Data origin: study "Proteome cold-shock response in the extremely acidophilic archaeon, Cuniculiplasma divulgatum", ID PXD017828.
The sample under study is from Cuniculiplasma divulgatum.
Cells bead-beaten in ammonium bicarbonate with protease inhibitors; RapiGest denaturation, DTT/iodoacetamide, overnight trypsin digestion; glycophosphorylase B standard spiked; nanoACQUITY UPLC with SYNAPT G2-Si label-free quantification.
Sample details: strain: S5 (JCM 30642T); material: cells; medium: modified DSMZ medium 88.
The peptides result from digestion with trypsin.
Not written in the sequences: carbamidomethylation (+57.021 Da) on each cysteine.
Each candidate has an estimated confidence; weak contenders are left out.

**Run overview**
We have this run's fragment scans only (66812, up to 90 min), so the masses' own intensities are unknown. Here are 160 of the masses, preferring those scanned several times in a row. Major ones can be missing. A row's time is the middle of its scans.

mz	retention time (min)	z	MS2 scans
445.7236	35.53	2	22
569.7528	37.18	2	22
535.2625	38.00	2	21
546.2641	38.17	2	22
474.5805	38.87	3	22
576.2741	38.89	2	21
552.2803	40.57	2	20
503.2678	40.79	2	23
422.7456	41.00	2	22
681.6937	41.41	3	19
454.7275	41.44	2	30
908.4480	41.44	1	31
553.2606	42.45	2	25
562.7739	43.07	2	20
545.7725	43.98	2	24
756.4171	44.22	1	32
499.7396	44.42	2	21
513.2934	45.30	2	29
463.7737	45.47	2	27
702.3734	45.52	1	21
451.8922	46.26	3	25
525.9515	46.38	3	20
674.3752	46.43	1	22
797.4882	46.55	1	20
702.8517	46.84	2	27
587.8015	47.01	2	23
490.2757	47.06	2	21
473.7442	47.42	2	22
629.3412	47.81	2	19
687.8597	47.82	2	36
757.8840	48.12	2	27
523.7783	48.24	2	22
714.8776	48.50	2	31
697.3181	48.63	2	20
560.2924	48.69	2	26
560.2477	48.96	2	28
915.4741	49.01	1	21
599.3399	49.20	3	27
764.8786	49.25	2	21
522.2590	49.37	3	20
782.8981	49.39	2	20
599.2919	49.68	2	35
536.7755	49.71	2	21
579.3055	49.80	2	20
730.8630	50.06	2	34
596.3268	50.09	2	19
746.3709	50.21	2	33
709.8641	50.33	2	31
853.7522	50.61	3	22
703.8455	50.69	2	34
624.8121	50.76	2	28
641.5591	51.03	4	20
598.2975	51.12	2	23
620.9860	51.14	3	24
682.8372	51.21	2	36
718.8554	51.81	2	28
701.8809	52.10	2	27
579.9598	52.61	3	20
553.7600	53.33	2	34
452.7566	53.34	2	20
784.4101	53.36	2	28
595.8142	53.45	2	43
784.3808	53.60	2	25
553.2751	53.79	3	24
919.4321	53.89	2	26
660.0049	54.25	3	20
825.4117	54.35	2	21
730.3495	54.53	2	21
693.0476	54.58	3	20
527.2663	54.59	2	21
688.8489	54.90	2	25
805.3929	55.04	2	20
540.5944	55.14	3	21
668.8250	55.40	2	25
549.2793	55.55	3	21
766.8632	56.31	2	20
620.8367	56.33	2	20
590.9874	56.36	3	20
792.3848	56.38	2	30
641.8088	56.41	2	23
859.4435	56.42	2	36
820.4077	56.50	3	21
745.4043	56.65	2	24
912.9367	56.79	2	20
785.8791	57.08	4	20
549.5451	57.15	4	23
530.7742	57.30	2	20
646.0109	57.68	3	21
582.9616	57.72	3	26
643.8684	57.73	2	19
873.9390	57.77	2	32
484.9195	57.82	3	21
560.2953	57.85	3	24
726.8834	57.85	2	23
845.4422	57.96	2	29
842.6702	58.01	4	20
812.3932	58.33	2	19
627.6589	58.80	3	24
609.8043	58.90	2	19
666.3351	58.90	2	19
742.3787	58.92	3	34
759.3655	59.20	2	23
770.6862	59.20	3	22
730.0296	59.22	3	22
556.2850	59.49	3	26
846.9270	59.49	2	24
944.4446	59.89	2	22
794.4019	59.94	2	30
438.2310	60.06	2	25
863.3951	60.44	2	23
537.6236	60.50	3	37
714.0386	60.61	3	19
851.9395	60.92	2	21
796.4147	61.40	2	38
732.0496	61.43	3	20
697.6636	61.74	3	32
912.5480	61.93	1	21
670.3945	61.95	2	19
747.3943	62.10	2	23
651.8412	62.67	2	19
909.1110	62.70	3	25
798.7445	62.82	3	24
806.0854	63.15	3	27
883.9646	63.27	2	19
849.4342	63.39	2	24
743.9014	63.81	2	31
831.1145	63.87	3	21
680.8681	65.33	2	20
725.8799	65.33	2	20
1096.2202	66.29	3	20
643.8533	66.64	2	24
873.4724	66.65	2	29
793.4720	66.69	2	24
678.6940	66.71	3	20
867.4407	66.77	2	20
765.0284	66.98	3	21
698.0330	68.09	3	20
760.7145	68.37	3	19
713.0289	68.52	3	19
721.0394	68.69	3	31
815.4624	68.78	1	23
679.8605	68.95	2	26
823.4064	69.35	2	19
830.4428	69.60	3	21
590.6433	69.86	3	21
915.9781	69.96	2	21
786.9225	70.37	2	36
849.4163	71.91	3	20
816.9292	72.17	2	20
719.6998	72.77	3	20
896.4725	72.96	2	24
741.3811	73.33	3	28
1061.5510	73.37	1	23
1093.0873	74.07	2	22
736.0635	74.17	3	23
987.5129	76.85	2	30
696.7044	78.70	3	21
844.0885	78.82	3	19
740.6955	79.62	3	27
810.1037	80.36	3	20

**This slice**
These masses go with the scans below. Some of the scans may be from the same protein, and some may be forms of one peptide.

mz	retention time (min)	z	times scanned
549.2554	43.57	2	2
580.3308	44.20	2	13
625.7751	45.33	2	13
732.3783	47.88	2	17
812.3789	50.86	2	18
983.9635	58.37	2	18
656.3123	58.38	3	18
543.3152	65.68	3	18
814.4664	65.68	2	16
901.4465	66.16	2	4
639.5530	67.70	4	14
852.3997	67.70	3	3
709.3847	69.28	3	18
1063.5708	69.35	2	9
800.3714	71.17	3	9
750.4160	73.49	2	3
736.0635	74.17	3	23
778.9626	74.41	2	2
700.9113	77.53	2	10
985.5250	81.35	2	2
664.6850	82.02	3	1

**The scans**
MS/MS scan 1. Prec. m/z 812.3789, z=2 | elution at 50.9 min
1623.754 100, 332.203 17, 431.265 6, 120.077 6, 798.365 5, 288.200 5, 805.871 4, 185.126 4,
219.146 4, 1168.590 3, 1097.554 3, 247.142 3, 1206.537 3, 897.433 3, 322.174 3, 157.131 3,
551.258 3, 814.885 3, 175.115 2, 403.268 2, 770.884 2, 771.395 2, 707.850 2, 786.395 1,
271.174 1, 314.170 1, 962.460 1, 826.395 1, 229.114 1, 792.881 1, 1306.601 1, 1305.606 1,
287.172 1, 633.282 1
Assigned peaks:
- 798.365: y7
- 897.433: y8
- 1097.554: y10
- 1168.590: y11
- 826.395: b8
- 1623.754: p
Leading candidate: NDPEASLVSNSDFTK
Confidence: probable
Not ruled out: none in contention
From: CDC48 family ATPase of the AAA+ class (CPM_1373, A0A1N5VHI1)

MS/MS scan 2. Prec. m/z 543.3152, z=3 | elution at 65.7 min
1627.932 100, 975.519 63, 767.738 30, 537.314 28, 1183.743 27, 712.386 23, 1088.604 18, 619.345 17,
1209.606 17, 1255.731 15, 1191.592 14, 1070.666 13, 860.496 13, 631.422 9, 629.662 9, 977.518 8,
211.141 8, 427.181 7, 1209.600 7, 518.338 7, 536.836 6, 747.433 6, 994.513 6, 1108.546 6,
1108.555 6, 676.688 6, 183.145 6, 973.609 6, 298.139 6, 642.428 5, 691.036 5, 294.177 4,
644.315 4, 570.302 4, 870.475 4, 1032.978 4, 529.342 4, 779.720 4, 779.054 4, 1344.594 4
Assigned peaks:
- 294.177: y2
- 619.345: y5
- 747.433: y6
- 973.609: y8
- 1070.666: y9
- 1183.743: y10
- 298.139: b3-H2O
- 427.181: b4-H2O
- 537.314: p-H2O 3+
- 1627.932: p
Leading candidate: ESVELPLLKPEVFK
Confidence: probable
Not ruled out: none in contention
From: CDC48 family ATPase of the AAA+ class (CPM_1373, A0A1N5VHI1)

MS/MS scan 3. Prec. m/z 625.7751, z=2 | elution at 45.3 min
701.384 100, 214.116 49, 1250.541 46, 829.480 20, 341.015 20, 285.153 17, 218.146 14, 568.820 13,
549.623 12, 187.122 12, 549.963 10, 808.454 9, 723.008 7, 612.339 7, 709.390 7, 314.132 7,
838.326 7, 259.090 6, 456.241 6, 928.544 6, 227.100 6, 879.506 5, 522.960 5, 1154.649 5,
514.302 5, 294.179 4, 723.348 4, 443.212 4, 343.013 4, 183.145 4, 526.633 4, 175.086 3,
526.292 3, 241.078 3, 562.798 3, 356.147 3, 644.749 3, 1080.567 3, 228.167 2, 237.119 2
Assigned peaks:
- 838.326: y7
- 1250.541: p
Leading candidate: AMPLNMDEDSK
Confidence: possible
Not ruled out: none in contention
From: CDC48 family ATPase of the AAA+ class (CPM_1373, A0A1N5VHI1), if the peptide is right

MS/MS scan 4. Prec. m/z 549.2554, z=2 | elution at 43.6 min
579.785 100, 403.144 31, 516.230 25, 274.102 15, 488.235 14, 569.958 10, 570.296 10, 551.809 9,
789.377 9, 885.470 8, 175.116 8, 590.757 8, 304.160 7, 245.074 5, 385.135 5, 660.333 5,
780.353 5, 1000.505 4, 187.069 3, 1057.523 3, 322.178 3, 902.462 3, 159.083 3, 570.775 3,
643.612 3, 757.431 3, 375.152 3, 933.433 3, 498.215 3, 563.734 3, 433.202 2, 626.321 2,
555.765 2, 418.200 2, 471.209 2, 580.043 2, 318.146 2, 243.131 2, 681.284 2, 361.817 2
Assigned peaks: none
Leading candidate: no reliable match

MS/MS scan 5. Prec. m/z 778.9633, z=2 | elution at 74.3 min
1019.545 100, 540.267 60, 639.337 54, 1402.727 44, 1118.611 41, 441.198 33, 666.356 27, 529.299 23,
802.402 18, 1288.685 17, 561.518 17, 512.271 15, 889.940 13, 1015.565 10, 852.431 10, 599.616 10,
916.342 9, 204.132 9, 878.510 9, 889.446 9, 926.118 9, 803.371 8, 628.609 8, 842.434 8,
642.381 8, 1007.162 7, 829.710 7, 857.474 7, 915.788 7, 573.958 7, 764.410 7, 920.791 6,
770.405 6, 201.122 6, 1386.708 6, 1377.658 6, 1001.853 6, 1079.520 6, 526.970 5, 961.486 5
Assigned peaks:
- 642.381: y12-H2O 2+
Leading candidate: RVVAQLLTLMDGLK
Confidence: possible
Not ruled out: none in contention
From: CDC48 family ATPase of the AAA+ class (CPM_1373, A0A1N5VHI1), if the peptide is right

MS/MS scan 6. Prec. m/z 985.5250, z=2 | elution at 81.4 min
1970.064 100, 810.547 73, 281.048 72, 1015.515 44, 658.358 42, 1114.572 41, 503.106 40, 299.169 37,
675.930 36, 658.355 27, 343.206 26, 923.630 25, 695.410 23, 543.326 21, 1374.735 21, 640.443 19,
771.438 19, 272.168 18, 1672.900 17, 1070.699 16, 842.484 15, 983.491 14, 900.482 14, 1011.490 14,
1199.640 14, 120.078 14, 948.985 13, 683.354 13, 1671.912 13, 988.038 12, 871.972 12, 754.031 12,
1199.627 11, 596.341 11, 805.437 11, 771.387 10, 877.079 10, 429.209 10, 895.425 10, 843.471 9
Assigned peaks:
- 272.168: y2
- 343.206: y3
- 543.326: y5
- 658.355: y6
- 771.438: y7
- 900.482: y8
- 1015.515: y9
- 1374.735: y12
- 1671.912: y15
- 871.972: y16 2+
- 299.169: b3
- 596.341: b6
- 695.410: b7
- 842.484: b8
- 1199.627: b11
- 1970.064: p
Leading candidate: QVAPSIVFLDEIDSIAPR
Confidence: probable
Not ruled out: none in contention
From: CDC48 family ATPase of the AAA+ class (CPM_1373, A0A1N5VHI1)

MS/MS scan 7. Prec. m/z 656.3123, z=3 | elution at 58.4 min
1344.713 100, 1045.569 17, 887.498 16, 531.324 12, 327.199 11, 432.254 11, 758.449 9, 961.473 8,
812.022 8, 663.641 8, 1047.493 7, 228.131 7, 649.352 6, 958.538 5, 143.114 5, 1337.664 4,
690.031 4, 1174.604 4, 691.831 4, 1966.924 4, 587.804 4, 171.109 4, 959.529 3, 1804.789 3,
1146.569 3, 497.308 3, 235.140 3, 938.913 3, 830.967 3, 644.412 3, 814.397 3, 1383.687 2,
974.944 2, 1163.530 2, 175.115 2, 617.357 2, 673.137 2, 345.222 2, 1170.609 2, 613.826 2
Assigned peaks:
- 1047.493: y9
- 1146.569: y10
- 1163.530: b12
- 1966.924: p
Leading candidate: IAEATDGYVGADLENLCR
Confidence: possible
Not ruled out: none in contention
From: CDC48 family ATPase of the AAA+ class (CPM_1373, A0A1N5VHI1), if the peptide is right

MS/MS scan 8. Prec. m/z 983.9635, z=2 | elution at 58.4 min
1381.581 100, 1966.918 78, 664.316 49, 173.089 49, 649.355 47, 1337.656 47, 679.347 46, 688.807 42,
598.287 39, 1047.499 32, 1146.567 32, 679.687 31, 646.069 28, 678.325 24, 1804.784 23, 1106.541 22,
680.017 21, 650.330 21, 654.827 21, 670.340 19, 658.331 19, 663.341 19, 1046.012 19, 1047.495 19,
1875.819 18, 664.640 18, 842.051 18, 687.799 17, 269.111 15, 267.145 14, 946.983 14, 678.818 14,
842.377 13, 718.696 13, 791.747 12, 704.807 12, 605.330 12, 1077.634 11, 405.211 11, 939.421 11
Assigned peaks:
- 1047.495: y9
- 1146.567: y10
- 1966.918: p
Leading candidate: IAEATDGYVGADLENLCR
Confidence: possible
Not ruled out: none in contention
From: CDC48 family ATPase of the AAA+ class (CPM_1373, A0A1N5VHI1), if the peptide is right

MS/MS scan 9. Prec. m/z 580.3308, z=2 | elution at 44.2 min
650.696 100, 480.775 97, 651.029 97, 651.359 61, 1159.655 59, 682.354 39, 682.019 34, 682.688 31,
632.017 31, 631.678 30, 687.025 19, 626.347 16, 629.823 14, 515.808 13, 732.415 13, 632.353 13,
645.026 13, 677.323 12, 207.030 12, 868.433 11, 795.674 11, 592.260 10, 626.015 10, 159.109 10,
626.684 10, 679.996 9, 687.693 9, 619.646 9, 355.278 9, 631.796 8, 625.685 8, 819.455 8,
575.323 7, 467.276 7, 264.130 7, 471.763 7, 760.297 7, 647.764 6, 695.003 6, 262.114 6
Assigned peaks:
- 632.353: y5
- 471.763: y8-NH3 2+
- 1159.655: p
Leading candidate: SLVEVVEKEK
Confidence: possible
Not ruled out: none in contention
From: A-type ATP synthase subunit D (atpD, A0A1N5S1Q4), if the peptide is right

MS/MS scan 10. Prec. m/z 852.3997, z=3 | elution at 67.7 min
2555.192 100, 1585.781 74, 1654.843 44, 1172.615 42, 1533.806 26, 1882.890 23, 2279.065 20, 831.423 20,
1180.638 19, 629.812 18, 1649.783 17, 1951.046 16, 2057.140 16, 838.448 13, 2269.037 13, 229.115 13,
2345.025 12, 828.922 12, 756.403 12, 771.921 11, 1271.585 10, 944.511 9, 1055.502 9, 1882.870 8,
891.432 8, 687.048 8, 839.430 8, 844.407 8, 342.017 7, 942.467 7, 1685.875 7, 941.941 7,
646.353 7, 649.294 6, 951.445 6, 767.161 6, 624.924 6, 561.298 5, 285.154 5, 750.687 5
Assigned peaks:
- 646.353: y5
- 891.432: y8
- 1882.870: y16
- 941.941: y16 2+
- 229.115: b2
- 2555.192: p
Leading candidate: EVMAEIPDIHWDDIGGMEDVKR
Confidence: possible
Not ruled out: none in contention
From: CDC48 family ATPase of the AAA+ class (CPM_1373, A0A1N5VHI1), if the peptide is right

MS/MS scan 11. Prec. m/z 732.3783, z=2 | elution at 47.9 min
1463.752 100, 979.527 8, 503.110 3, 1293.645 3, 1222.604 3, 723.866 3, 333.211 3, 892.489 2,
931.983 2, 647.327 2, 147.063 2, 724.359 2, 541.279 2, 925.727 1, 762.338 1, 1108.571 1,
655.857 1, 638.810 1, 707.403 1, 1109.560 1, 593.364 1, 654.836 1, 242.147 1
Assigned peaks:
- 333.211: y3
- 593.364: y5
- 707.403: y6
- 892.489: y8
- 979.527: y9
- 1108.571: y10
- 1222.604: y11
- 1293.645: y12
- 647.327: y12 2+
- 242.147: b3
- 638.810: y12-NH3 2+
- 723.866: p-NH3 2+
- 1463.752: p
Leading candidate: AVANESNANFISVK
Confidence: confident
Not ruled out: none in contention
From: CDC48 family ATPase of the AAA+ class (CPM_1373, A0A1N5VHI1)

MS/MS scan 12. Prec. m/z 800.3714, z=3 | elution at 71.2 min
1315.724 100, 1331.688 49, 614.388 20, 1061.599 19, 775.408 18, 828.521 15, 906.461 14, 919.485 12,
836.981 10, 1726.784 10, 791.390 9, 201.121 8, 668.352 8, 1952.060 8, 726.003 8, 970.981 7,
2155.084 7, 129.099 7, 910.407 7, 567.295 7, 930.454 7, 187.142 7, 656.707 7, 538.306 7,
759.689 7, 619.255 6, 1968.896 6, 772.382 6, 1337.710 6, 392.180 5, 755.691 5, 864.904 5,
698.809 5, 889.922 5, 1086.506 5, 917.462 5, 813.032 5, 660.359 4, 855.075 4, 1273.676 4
Assigned peaks:
- 1726.784: y15
- 1968.896: y17
- 889.922: b16 2+
- 201.121: a2
Leading candidate: EVMAEIPDIHWDDIGGMEDVK
Confidence: possible
Not ruled out: none in contention
From: CDC48 family ATPase of the AAA+ class (CPM_1373, A0A1N5VHI1), if the peptide is right

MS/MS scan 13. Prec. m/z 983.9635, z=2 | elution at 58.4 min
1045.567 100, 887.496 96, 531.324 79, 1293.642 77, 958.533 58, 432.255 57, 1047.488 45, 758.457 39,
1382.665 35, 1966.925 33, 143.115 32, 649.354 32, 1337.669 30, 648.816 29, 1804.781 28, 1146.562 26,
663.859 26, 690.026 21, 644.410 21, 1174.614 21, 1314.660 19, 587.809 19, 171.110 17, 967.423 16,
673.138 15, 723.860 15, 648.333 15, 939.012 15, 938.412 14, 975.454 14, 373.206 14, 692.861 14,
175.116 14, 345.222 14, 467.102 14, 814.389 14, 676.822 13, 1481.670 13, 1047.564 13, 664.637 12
Assigned peaks:
- 175.116: y1
- 1047.488: y9
- 1146.562: y10
- 1481.670: y13
- 975.454: p-NH3 2+
- 1966.925: p
Leading candidate: IAEATDGYVGADLENLCR
Confidence: possible
Not ruled out: none in contention
From: CDC48 family ATPase of the AAA+ class (CPM_1373, A0A1N5VHI1), if the peptide is right

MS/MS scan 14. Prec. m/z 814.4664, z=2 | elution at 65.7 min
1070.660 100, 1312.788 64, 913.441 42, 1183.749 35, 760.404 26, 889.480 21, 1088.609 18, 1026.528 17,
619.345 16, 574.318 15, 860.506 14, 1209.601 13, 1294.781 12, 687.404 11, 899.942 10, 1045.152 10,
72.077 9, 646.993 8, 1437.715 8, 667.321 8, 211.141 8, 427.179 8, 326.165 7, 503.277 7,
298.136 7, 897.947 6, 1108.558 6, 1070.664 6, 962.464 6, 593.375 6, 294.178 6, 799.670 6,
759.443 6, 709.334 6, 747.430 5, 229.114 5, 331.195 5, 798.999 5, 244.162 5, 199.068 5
Same neutral mass as scan 2, in a different charge state and at about the same time. The peaks in common include that scan's y2, y5, y6, y9 and y10.
Assigned peaks:
- 294.178: y2
- 619.345: y5
- 747.430: y6
- 1070.660: y9
- 1183.749: y10
- 1312.788: y11
- 1294.781: y11-H2O
- 199.068: b2-H2O
- 298.136: b3-H2O
- 427.179: b4-H2O
Leading candidate: ESVELPLLKPEVFK
Confidence: probable
Not ruled out: none in contention
From: CDC48 family ATPase of the AAA+ class (CPM_1373, A0A1N5VHI1)

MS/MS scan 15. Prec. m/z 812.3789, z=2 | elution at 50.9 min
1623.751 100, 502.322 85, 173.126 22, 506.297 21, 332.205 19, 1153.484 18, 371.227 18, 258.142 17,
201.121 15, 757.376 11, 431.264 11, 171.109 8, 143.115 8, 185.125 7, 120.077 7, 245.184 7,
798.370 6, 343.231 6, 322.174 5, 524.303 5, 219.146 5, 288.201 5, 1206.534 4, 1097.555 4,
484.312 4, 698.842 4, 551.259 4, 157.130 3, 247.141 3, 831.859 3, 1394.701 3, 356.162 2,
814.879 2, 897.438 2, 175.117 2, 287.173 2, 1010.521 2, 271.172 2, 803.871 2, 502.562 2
The same precursor as scan 1 and at about the same time. The peaks in common include that scan's y7, y8 and y10.
Assigned peaks:
- 798.370: y7
- 897.438: y8
- 1010.521: y9
- 1097.555: y10
- 1394.701: y13
- 803.871: p-NH3 2+
- 1623.751: p
Leading candidate: NDPEASLVSNSDFTK
Confidence: probable
Not ruled out: none in contention
From: CDC48 family ATPase of the AAA+ class (CPM_1373, A0A1N5VHI1)

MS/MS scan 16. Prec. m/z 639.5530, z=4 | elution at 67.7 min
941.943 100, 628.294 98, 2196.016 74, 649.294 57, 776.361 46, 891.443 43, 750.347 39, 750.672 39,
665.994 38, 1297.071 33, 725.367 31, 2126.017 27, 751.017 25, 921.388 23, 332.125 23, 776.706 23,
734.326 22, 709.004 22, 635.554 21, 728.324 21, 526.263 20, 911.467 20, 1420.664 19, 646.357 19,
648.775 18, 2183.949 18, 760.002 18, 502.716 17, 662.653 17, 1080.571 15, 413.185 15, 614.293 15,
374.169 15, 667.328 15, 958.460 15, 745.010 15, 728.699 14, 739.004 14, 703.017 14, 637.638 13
Assigned peaks:
- 646.357: y5
- 891.443: y8
- 1420.664: y12
- 941.943: y16 2+
- 628.294: y16 3+
- 665.994: y17 3+
- 709.004: y18 3+
- 2196.016: y19
- 776.361: y20 3+
- 413.185: b4-H2O
Leading candidate: EVMAEIPDIHWDDIGGMEDVKR
Confidence: probable
Not ruled out: none in contention
From: CDC48 family ATPase of the AAA+ class (CPM_1373, A0A1N5VHI1)

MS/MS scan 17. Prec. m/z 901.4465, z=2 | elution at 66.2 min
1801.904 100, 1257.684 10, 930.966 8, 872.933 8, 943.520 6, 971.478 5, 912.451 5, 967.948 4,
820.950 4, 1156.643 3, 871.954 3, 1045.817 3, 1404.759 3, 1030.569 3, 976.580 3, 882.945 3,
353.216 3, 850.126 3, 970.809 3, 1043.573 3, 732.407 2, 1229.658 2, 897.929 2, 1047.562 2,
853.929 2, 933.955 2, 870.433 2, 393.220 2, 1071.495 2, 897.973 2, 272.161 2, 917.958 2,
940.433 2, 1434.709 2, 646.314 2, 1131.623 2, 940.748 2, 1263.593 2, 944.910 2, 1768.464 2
Assigned peaks:
- 1263.593: y11
- 272.161: b3
- 353.216: b4-H2O
- 1801.904: p
Leading candidate: AISVPAPIDDAIDAYDR
Confidence: possible
Not ruled out: none in contention
From: A-type ATP synthase subunit D (atpD, A0A1N5S1Q4), if the peptide is right

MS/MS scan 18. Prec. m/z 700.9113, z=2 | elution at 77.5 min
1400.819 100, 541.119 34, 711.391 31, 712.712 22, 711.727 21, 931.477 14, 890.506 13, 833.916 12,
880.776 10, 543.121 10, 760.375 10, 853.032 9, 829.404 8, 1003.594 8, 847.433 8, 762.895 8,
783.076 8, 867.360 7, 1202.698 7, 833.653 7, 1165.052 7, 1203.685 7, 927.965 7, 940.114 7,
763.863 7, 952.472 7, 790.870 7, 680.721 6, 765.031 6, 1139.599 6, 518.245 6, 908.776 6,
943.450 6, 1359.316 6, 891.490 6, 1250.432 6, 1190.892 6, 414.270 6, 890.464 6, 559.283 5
Assigned peaks:
- 890.506: y8
- 1003.594: y9
- 1202.698: y11
- 1400.819: p
Leading candidate: VVAQLLTLMDGLK
Confidence: probable
Not ruled out: none in contention
From: CDC48 family ATPase of the AAA+ class (CPM_1373, A0A1N5VHI1)

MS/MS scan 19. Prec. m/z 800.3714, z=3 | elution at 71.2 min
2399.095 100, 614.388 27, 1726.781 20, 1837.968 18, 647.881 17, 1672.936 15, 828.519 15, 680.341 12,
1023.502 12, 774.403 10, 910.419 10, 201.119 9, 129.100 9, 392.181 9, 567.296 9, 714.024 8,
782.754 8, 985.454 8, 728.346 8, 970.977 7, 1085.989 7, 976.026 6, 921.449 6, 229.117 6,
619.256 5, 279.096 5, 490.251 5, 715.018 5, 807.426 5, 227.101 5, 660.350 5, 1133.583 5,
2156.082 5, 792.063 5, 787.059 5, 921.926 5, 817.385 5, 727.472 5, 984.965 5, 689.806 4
Assigned peaks:
- 490.251: y4
- 1726.781: y15
- 984.965: y17 2+
- 1085.989: y19 2+
- 229.117: b2
- 2399.095: p
Leading candidate: EVMAEIPDIHWDDIGGMEDVK
Confidence: possible
Not ruled out: none in contention
From: CDC48 family ATPase of the AAA+ class (CPM_1373, A0A1N5VHI1), if the peptide is right

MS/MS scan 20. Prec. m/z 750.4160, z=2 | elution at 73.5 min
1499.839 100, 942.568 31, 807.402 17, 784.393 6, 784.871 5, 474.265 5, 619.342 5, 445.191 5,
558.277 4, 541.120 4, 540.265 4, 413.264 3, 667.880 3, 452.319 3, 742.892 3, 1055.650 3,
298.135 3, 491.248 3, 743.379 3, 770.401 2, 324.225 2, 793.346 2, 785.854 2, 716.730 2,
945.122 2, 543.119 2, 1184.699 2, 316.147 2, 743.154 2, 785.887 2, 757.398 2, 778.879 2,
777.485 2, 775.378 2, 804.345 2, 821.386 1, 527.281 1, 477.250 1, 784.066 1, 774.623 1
Against scan 14, the neutral mass is about 128.10 Da lighter. Shifted by that mass: that scan's y5 to 491.248 (y4 here), y6 to 619.342 (y5 here), y9 to 942.568 (y8 here), y10 to 1055.650 (y9 here), y11 to 1184.699 (y10 here).
Assigned peaks:
- 491.248: y4
- 619.342: y5
- 942.568: y8
- 1055.650: y9
- 1184.699: y10
- 316.147: b3
- 445.191: b4
- 558.277: b5
- 667.880: b12 2+
- 298.135: b3-H2O
- 540.265: b5-H2O
- 1499.839: p
- 324.225: internal LPL
- 452.319: internal PLLK
Leading candidate: ESVELPLLKPEVF
Confidence: confident
Not ruled out: none in contention
From: CDC48 family ATPase of the AAA+ class (CPM_1373, A0A1N5VHI1)

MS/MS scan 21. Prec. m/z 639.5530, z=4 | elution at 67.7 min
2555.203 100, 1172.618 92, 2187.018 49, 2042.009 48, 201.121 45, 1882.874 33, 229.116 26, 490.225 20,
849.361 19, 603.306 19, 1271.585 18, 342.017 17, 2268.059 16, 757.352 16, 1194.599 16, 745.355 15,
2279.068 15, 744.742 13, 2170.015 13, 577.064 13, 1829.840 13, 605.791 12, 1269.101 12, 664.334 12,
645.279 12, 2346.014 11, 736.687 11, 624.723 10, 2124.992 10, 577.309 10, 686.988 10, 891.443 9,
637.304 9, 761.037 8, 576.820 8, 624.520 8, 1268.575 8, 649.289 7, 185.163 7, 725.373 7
Assigned peaks:
- 891.443: y8
- 1882.874: y16
- 2124.992: y18
- 229.116: b2
- 201.121: a2
- 2555.203: p
Leading candidate: EVMAEIPDIHWDDIGGMEDVKR
Confidence: possible
Not ruled out: none in contention
From: CDC48 family ATPase of the AAA+ class (CPM_1373, A0A1N5VHI1), if the peptide is right

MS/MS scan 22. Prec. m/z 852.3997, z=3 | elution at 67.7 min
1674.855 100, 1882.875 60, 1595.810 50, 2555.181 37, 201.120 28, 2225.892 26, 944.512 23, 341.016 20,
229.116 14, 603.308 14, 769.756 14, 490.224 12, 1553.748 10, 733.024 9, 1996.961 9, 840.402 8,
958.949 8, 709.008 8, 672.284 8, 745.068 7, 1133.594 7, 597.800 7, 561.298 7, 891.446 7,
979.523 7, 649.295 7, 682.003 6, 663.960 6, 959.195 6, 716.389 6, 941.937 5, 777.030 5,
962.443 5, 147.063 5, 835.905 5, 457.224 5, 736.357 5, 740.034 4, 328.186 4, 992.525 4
Assigned peaks:
- 891.446: y8
- 835.905: y14 2+
- 1882.875: y16
- 941.937: y16 2+
- 229.116: b2
- 201.120: a2
- 2555.181: p
Leading candidate: EVMAEIPDIHWDDIGGMEDVKR
Confidence: possible
Not ruled out: none in contention
From: CDC48 family ATPase of the AAA+ class (CPM_1373, A0A1N5VHI1), if the peptide is right

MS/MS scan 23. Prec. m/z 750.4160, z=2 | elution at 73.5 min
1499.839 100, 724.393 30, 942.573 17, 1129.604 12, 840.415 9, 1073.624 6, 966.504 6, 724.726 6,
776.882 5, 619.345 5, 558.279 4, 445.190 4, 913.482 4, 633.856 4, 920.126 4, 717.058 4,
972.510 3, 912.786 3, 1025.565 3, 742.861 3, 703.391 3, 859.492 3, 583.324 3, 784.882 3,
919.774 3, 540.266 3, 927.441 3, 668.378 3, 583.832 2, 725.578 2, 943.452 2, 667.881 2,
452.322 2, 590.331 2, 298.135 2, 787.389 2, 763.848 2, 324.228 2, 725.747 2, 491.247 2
The same precursor as scan 20 and at about the same time. Recurring here: that scan's b4, b5, b12 2+, y4, y5 and y8.
Assigned peaks:
- 491.247: y4
- 619.345: y5
- 942.573: y8
- 445.190: b4
- 558.279: b5
- 667.881: b12 2+
- 298.135: b3-H2O
- 540.266: b5-H2O
- 1499.839: p
- 668.378: b12 2+ 13C
Leading candidate: ESVELPLLKPEVF
Confidence: probable
Not ruled out: none in contention
From: CDC48 family ATPase of the AAA+ class (CPM_1373, A0A1N5VHI1)

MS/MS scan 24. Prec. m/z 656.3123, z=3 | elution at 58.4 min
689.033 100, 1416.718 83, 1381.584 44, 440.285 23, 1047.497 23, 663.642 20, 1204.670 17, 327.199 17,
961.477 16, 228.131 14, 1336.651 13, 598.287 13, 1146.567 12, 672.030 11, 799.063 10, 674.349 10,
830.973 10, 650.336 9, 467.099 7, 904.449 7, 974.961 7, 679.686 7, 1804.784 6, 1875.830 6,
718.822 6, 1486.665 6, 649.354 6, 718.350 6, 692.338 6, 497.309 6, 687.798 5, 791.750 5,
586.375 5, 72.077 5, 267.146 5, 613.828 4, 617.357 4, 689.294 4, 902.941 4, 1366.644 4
Assigned peaks:
- 1047.497: y9
- 1146.567: y10
- 1366.644: y12
Leading candidate: IAEATDGYVGADLENLCR
Confidence: possible
Not ruled out: none in contention
From: CDC48 family ATPase of the AAA+ class (CPM_1373, A0A1N5VHI1), if the peptide is right

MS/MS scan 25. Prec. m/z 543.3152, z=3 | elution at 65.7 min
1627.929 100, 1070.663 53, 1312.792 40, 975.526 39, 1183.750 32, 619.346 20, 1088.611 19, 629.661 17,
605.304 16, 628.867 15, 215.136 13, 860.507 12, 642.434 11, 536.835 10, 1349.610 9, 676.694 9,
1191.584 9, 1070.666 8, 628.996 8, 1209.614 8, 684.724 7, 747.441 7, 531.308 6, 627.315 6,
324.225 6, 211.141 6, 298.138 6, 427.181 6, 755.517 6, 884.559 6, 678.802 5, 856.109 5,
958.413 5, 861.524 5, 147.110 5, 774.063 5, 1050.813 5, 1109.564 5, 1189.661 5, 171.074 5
Same precursor as scan 2 and at about the same time. The peaks in common include scan 2's y5, y6, y9 and y10.
Assigned peaks:
- 619.346: y5
- 747.441: y6
- 1070.663: y9
- 1183.750: y10
- 1312.792: y11
- 298.138: b3-H2O
- 427.181: b4-H2O
- 1627.929: p
Leading candidate: ESVELPLLKPEVFK
Confidence: confident
Not ruled out: none in contention
From: CDC48 family ATPase of the AAA+ class (CPM_1373, A0A1N5VHI1)

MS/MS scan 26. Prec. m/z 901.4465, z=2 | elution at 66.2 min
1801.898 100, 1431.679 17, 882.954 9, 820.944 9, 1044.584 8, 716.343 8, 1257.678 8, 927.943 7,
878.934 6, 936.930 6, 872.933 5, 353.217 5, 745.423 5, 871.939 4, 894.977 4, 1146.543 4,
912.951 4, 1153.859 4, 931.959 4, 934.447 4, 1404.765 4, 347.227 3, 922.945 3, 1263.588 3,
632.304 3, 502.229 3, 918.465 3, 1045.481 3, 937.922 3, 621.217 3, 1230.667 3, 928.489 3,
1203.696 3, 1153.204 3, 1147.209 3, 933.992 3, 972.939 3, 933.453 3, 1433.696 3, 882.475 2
Assigned peaks:
- 1263.588: y11
- 632.304: y11 2+
- 1431.679: y13
- 716.343: y13 2+
- 353.217: b4-H2O
- 1801.898: p
Leading candidate: AISVPAPIDDAIDAYDR
Confidence: possible
Not ruled out: none in contention
From: A-type ATP synthase subunit D (atpD, A0A1N5S1Q4), if the peptide is right

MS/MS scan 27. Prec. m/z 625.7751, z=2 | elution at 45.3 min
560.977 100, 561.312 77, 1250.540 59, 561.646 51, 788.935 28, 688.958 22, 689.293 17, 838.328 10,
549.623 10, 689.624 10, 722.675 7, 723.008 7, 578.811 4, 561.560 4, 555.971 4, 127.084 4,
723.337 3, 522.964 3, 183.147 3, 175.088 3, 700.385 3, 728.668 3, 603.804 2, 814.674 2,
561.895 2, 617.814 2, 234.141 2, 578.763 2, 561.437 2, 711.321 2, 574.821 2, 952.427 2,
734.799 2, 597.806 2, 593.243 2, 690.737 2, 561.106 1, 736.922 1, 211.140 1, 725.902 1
Assigned peaks:
- 234.141: y2
- 593.243: y5
- 838.328: y7
- 175.088: a2
- 1250.540: p
Leading candidate: AMPLNMDEDSK
Confidence: probable
Not ruled out: none in contention
From: CDC48 family ATPase of the AAA+ class (CPM_1373, A0A1N5VHI1)

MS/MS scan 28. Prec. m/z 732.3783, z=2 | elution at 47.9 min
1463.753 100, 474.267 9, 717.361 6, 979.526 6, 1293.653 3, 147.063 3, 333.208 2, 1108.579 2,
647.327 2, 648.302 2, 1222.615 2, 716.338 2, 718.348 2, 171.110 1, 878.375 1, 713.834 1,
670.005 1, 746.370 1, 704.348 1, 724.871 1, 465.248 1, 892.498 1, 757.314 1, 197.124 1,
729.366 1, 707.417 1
The same precursor as scan 11 and at about the same time. Recurring here: that scan's y3, y6, y8, y9, y10, y11, y12 and y12 2+.
Assigned peaks:
- 333.208: y3
- 707.417: y6
- 892.498: y8
- 979.526: y9
- 1108.579: y10
- 1222.615: y11
- 1293.653: y12
- 647.327: y12 2+
- 171.110: b2
- 1463.753: p
Leading candidate: AVANESNANFISVK
Confidence: probable
Not ruled out: none in contention
From: CDC48 family ATPase of the AAA+ class (CPM_1373, A0A1N5VHI1)

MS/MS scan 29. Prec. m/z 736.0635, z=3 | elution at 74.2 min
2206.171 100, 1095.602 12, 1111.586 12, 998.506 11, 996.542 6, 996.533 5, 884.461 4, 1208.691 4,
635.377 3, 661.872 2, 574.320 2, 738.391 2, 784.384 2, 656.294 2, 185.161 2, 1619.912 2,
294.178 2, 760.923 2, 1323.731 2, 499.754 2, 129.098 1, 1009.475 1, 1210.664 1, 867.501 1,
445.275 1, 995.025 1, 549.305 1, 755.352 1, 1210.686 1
Assigned peaks:
- 445.275: y4
- 574.320: y5
- 884.461: y7
- 998.506: y8
- 499.754: y8 2+
- 1111.586: y9
- 1210.664: y10
- 867.501: b8
- 996.533: b9
- 1095.602: b10
- 1208.691: b11
- 661.872: b12 2+
- 995.025: b17 2+
- 185.161: a2
- 656.294: internal PSVDQE
Leading candidate: VIKPSVDQEVINFYENLAK
Confidence: probable
Not ruled out: none in contention
From: CDC48 family ATPase of the AAA+ class (CPM_1373, A0A1N5VHI1)

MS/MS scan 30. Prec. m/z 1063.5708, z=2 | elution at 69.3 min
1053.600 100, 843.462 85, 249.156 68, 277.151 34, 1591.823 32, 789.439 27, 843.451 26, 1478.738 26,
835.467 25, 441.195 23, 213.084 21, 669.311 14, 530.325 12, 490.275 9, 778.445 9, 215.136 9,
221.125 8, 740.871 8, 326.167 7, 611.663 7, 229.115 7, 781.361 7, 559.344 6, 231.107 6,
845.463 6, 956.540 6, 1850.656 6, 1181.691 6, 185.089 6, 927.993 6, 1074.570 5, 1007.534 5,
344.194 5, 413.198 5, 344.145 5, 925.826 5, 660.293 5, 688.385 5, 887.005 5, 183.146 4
Assigned peaks:
- 530.325: y4
- 843.462: y7
- 956.540: y8
- 1053.600: y9
- 1181.691: y10
- 277.151: b2
- 249.156: a2
- 344.145: internal DID
- 441.195: internal PDID
- 669.311: internal PDIDLD
Leading candidate: YLPDIDLDKPIPTDILER
Confidence: probable
Not ruled out: none in contention
From: CDC48 family ATPase of the AAA+ class (CPM_1373, A0A1N5VHI1)

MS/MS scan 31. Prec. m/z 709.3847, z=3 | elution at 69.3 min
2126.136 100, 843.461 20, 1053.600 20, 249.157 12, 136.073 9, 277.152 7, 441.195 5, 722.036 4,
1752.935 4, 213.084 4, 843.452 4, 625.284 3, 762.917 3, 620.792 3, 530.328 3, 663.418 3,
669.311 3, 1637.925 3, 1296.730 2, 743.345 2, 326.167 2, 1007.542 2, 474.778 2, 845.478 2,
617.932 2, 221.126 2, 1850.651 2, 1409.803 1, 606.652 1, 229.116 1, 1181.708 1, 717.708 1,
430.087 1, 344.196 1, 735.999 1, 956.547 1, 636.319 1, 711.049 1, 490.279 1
Same neutral mass as scan 30, in a different charge state and at about the same time. Recurring here: that scan's b2, y4, y7, y8, y9 and y10.
Assigned peaks:
- 530.328: y4
- 843.461: y7
- 956.547: y8
- 1053.600: y9
- 1181.708: y10
- 1296.730: y11
- 1409.803: y12
- 762.917: y13 2+
- 1637.925: y14
- 1752.935: y15
- 277.152: b2
- 249.157: a2
- 2126.136: p
- 669.311: internal PDIDLD
- 136.073: immonium Y
Leading candidate: YLPDIDLDKPIPTDILER
Confidence: confident
Not ruled out: none in contention
From: CDC48 family ATPase of the AAA+ class (CPM_1373, A0A1N5VHI1)

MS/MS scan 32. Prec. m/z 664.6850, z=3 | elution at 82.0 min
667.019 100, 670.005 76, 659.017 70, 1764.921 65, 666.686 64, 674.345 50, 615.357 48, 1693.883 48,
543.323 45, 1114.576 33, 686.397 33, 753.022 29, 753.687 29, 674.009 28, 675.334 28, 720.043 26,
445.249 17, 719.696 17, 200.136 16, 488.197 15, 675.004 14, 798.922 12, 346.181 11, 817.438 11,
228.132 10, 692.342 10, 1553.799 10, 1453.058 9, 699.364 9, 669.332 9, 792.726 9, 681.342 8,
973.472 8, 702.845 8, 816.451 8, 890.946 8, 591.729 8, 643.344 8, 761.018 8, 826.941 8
Assigned peaks: none
Leading candidate: no reliable match

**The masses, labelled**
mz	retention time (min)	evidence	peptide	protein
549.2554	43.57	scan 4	unknown	-
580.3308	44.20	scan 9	SLVEVVEKEK (only a guess)	atpD, if the peptide is right
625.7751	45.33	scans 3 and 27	AMPLNMDEDSK	CDC48 family ATPase of the AAA+ class (A0A1N5VHI1)
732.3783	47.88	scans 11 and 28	AVANESNANFISVK	CDC48 family ATPase of the AAA+ class (A0A1N5VHI1)
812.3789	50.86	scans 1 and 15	NDPEASLVSNSDFTK	CDC48 family ATPase of the AAA+ class (A0A1N5VHI1)
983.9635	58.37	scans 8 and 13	IAEATDGYVGADLENLCR (uncertain)	CDC48 family ATPase of the AAA+ class (A0A1N5VHI1), if the peptide is right
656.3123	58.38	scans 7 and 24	IAEATDGYVGADLENLCR (uncertain)	CDC48 family ATPase of the AAA+ class (A0A1N5VHI1), if the peptide is right
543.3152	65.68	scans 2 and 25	ESVELPLLKPEVFK	CDC48 family ATPase of the AAA+ class (A0A1N5VHI1)
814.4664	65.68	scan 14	ESVELPLLKPEVFK	CDC48 family ATPase of the AAA+ class (A0A1N5VHI1)
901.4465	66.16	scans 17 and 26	AISVPAPIDDAIDAYDR (uncertain)	atpD, if the peptide is right
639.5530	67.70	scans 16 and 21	EVMAEIPDIHWDDIGGMEDVKR	CDC48 family ATPase of the AAA+ class (A0A1N5VHI1)
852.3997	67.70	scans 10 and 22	EVMAEIPDIHWDDIGGMEDVKR (uncertain)	CDC48 family ATPase of the AAA+ class (A0A1N5VHI1), if the peptide is right
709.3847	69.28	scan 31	YLPDIDLDKPIPTDILER	CDC48 family ATPase of the AAA+ class (A0A1N5VHI1)
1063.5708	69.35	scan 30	YLPDIDLDKPIPTDILER	CDC48 family ATPase of the AAA+ class (A0A1N5VHI1)
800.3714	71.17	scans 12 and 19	EVMAEIPDIHWDDIGGMEDVK (uncertain)	CDC48 family ATPase of the AAA+ class (A0A1N5VHI1), if the peptide is right
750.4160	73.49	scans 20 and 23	ESVELPLLKPEVF	CDC48 family ATPase of the AAA+ class (A0A1N5VHI1)
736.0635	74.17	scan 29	VIKPSVDQEVINFYENLAK	CDC48 family ATPase of the AAA+ class (A0A1N5VHI1)
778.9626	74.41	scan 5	RVVAQLLTLMDGLK (uncertain)	CDC48 family ATPase of the AAA+ class (A0A1N5VHI1), if the peptide is right
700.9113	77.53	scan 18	VVAQLLTLMDGLK	CDC48 family ATPase of the AAA+ class (A0A1N5VHI1)
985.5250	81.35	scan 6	QVAPSIVFLDEIDSIAPR	CDC48 family ATPase of the AAA+ class (A0A1N5VHI1)
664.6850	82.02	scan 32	unknown	-

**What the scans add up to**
- Scans 1, 2, 6, 11, 14, 15, 16, 18, 20, 23, 25, 27, 28, 29, 30 and 31: 10 peptides of CDC48 family ATPase of the AAA+ class (CPM_1373, A0A1N5VHI1). These scans cover residues 312-324, 375-385, 419-436, 458-479, 483-496, 522-535, 560-577, 691-705 and 709-727 of its 747 residues. Scans 3, 5, 7, 8, 10, 12, 13, 19, 21, 22 and 24 may belong here too.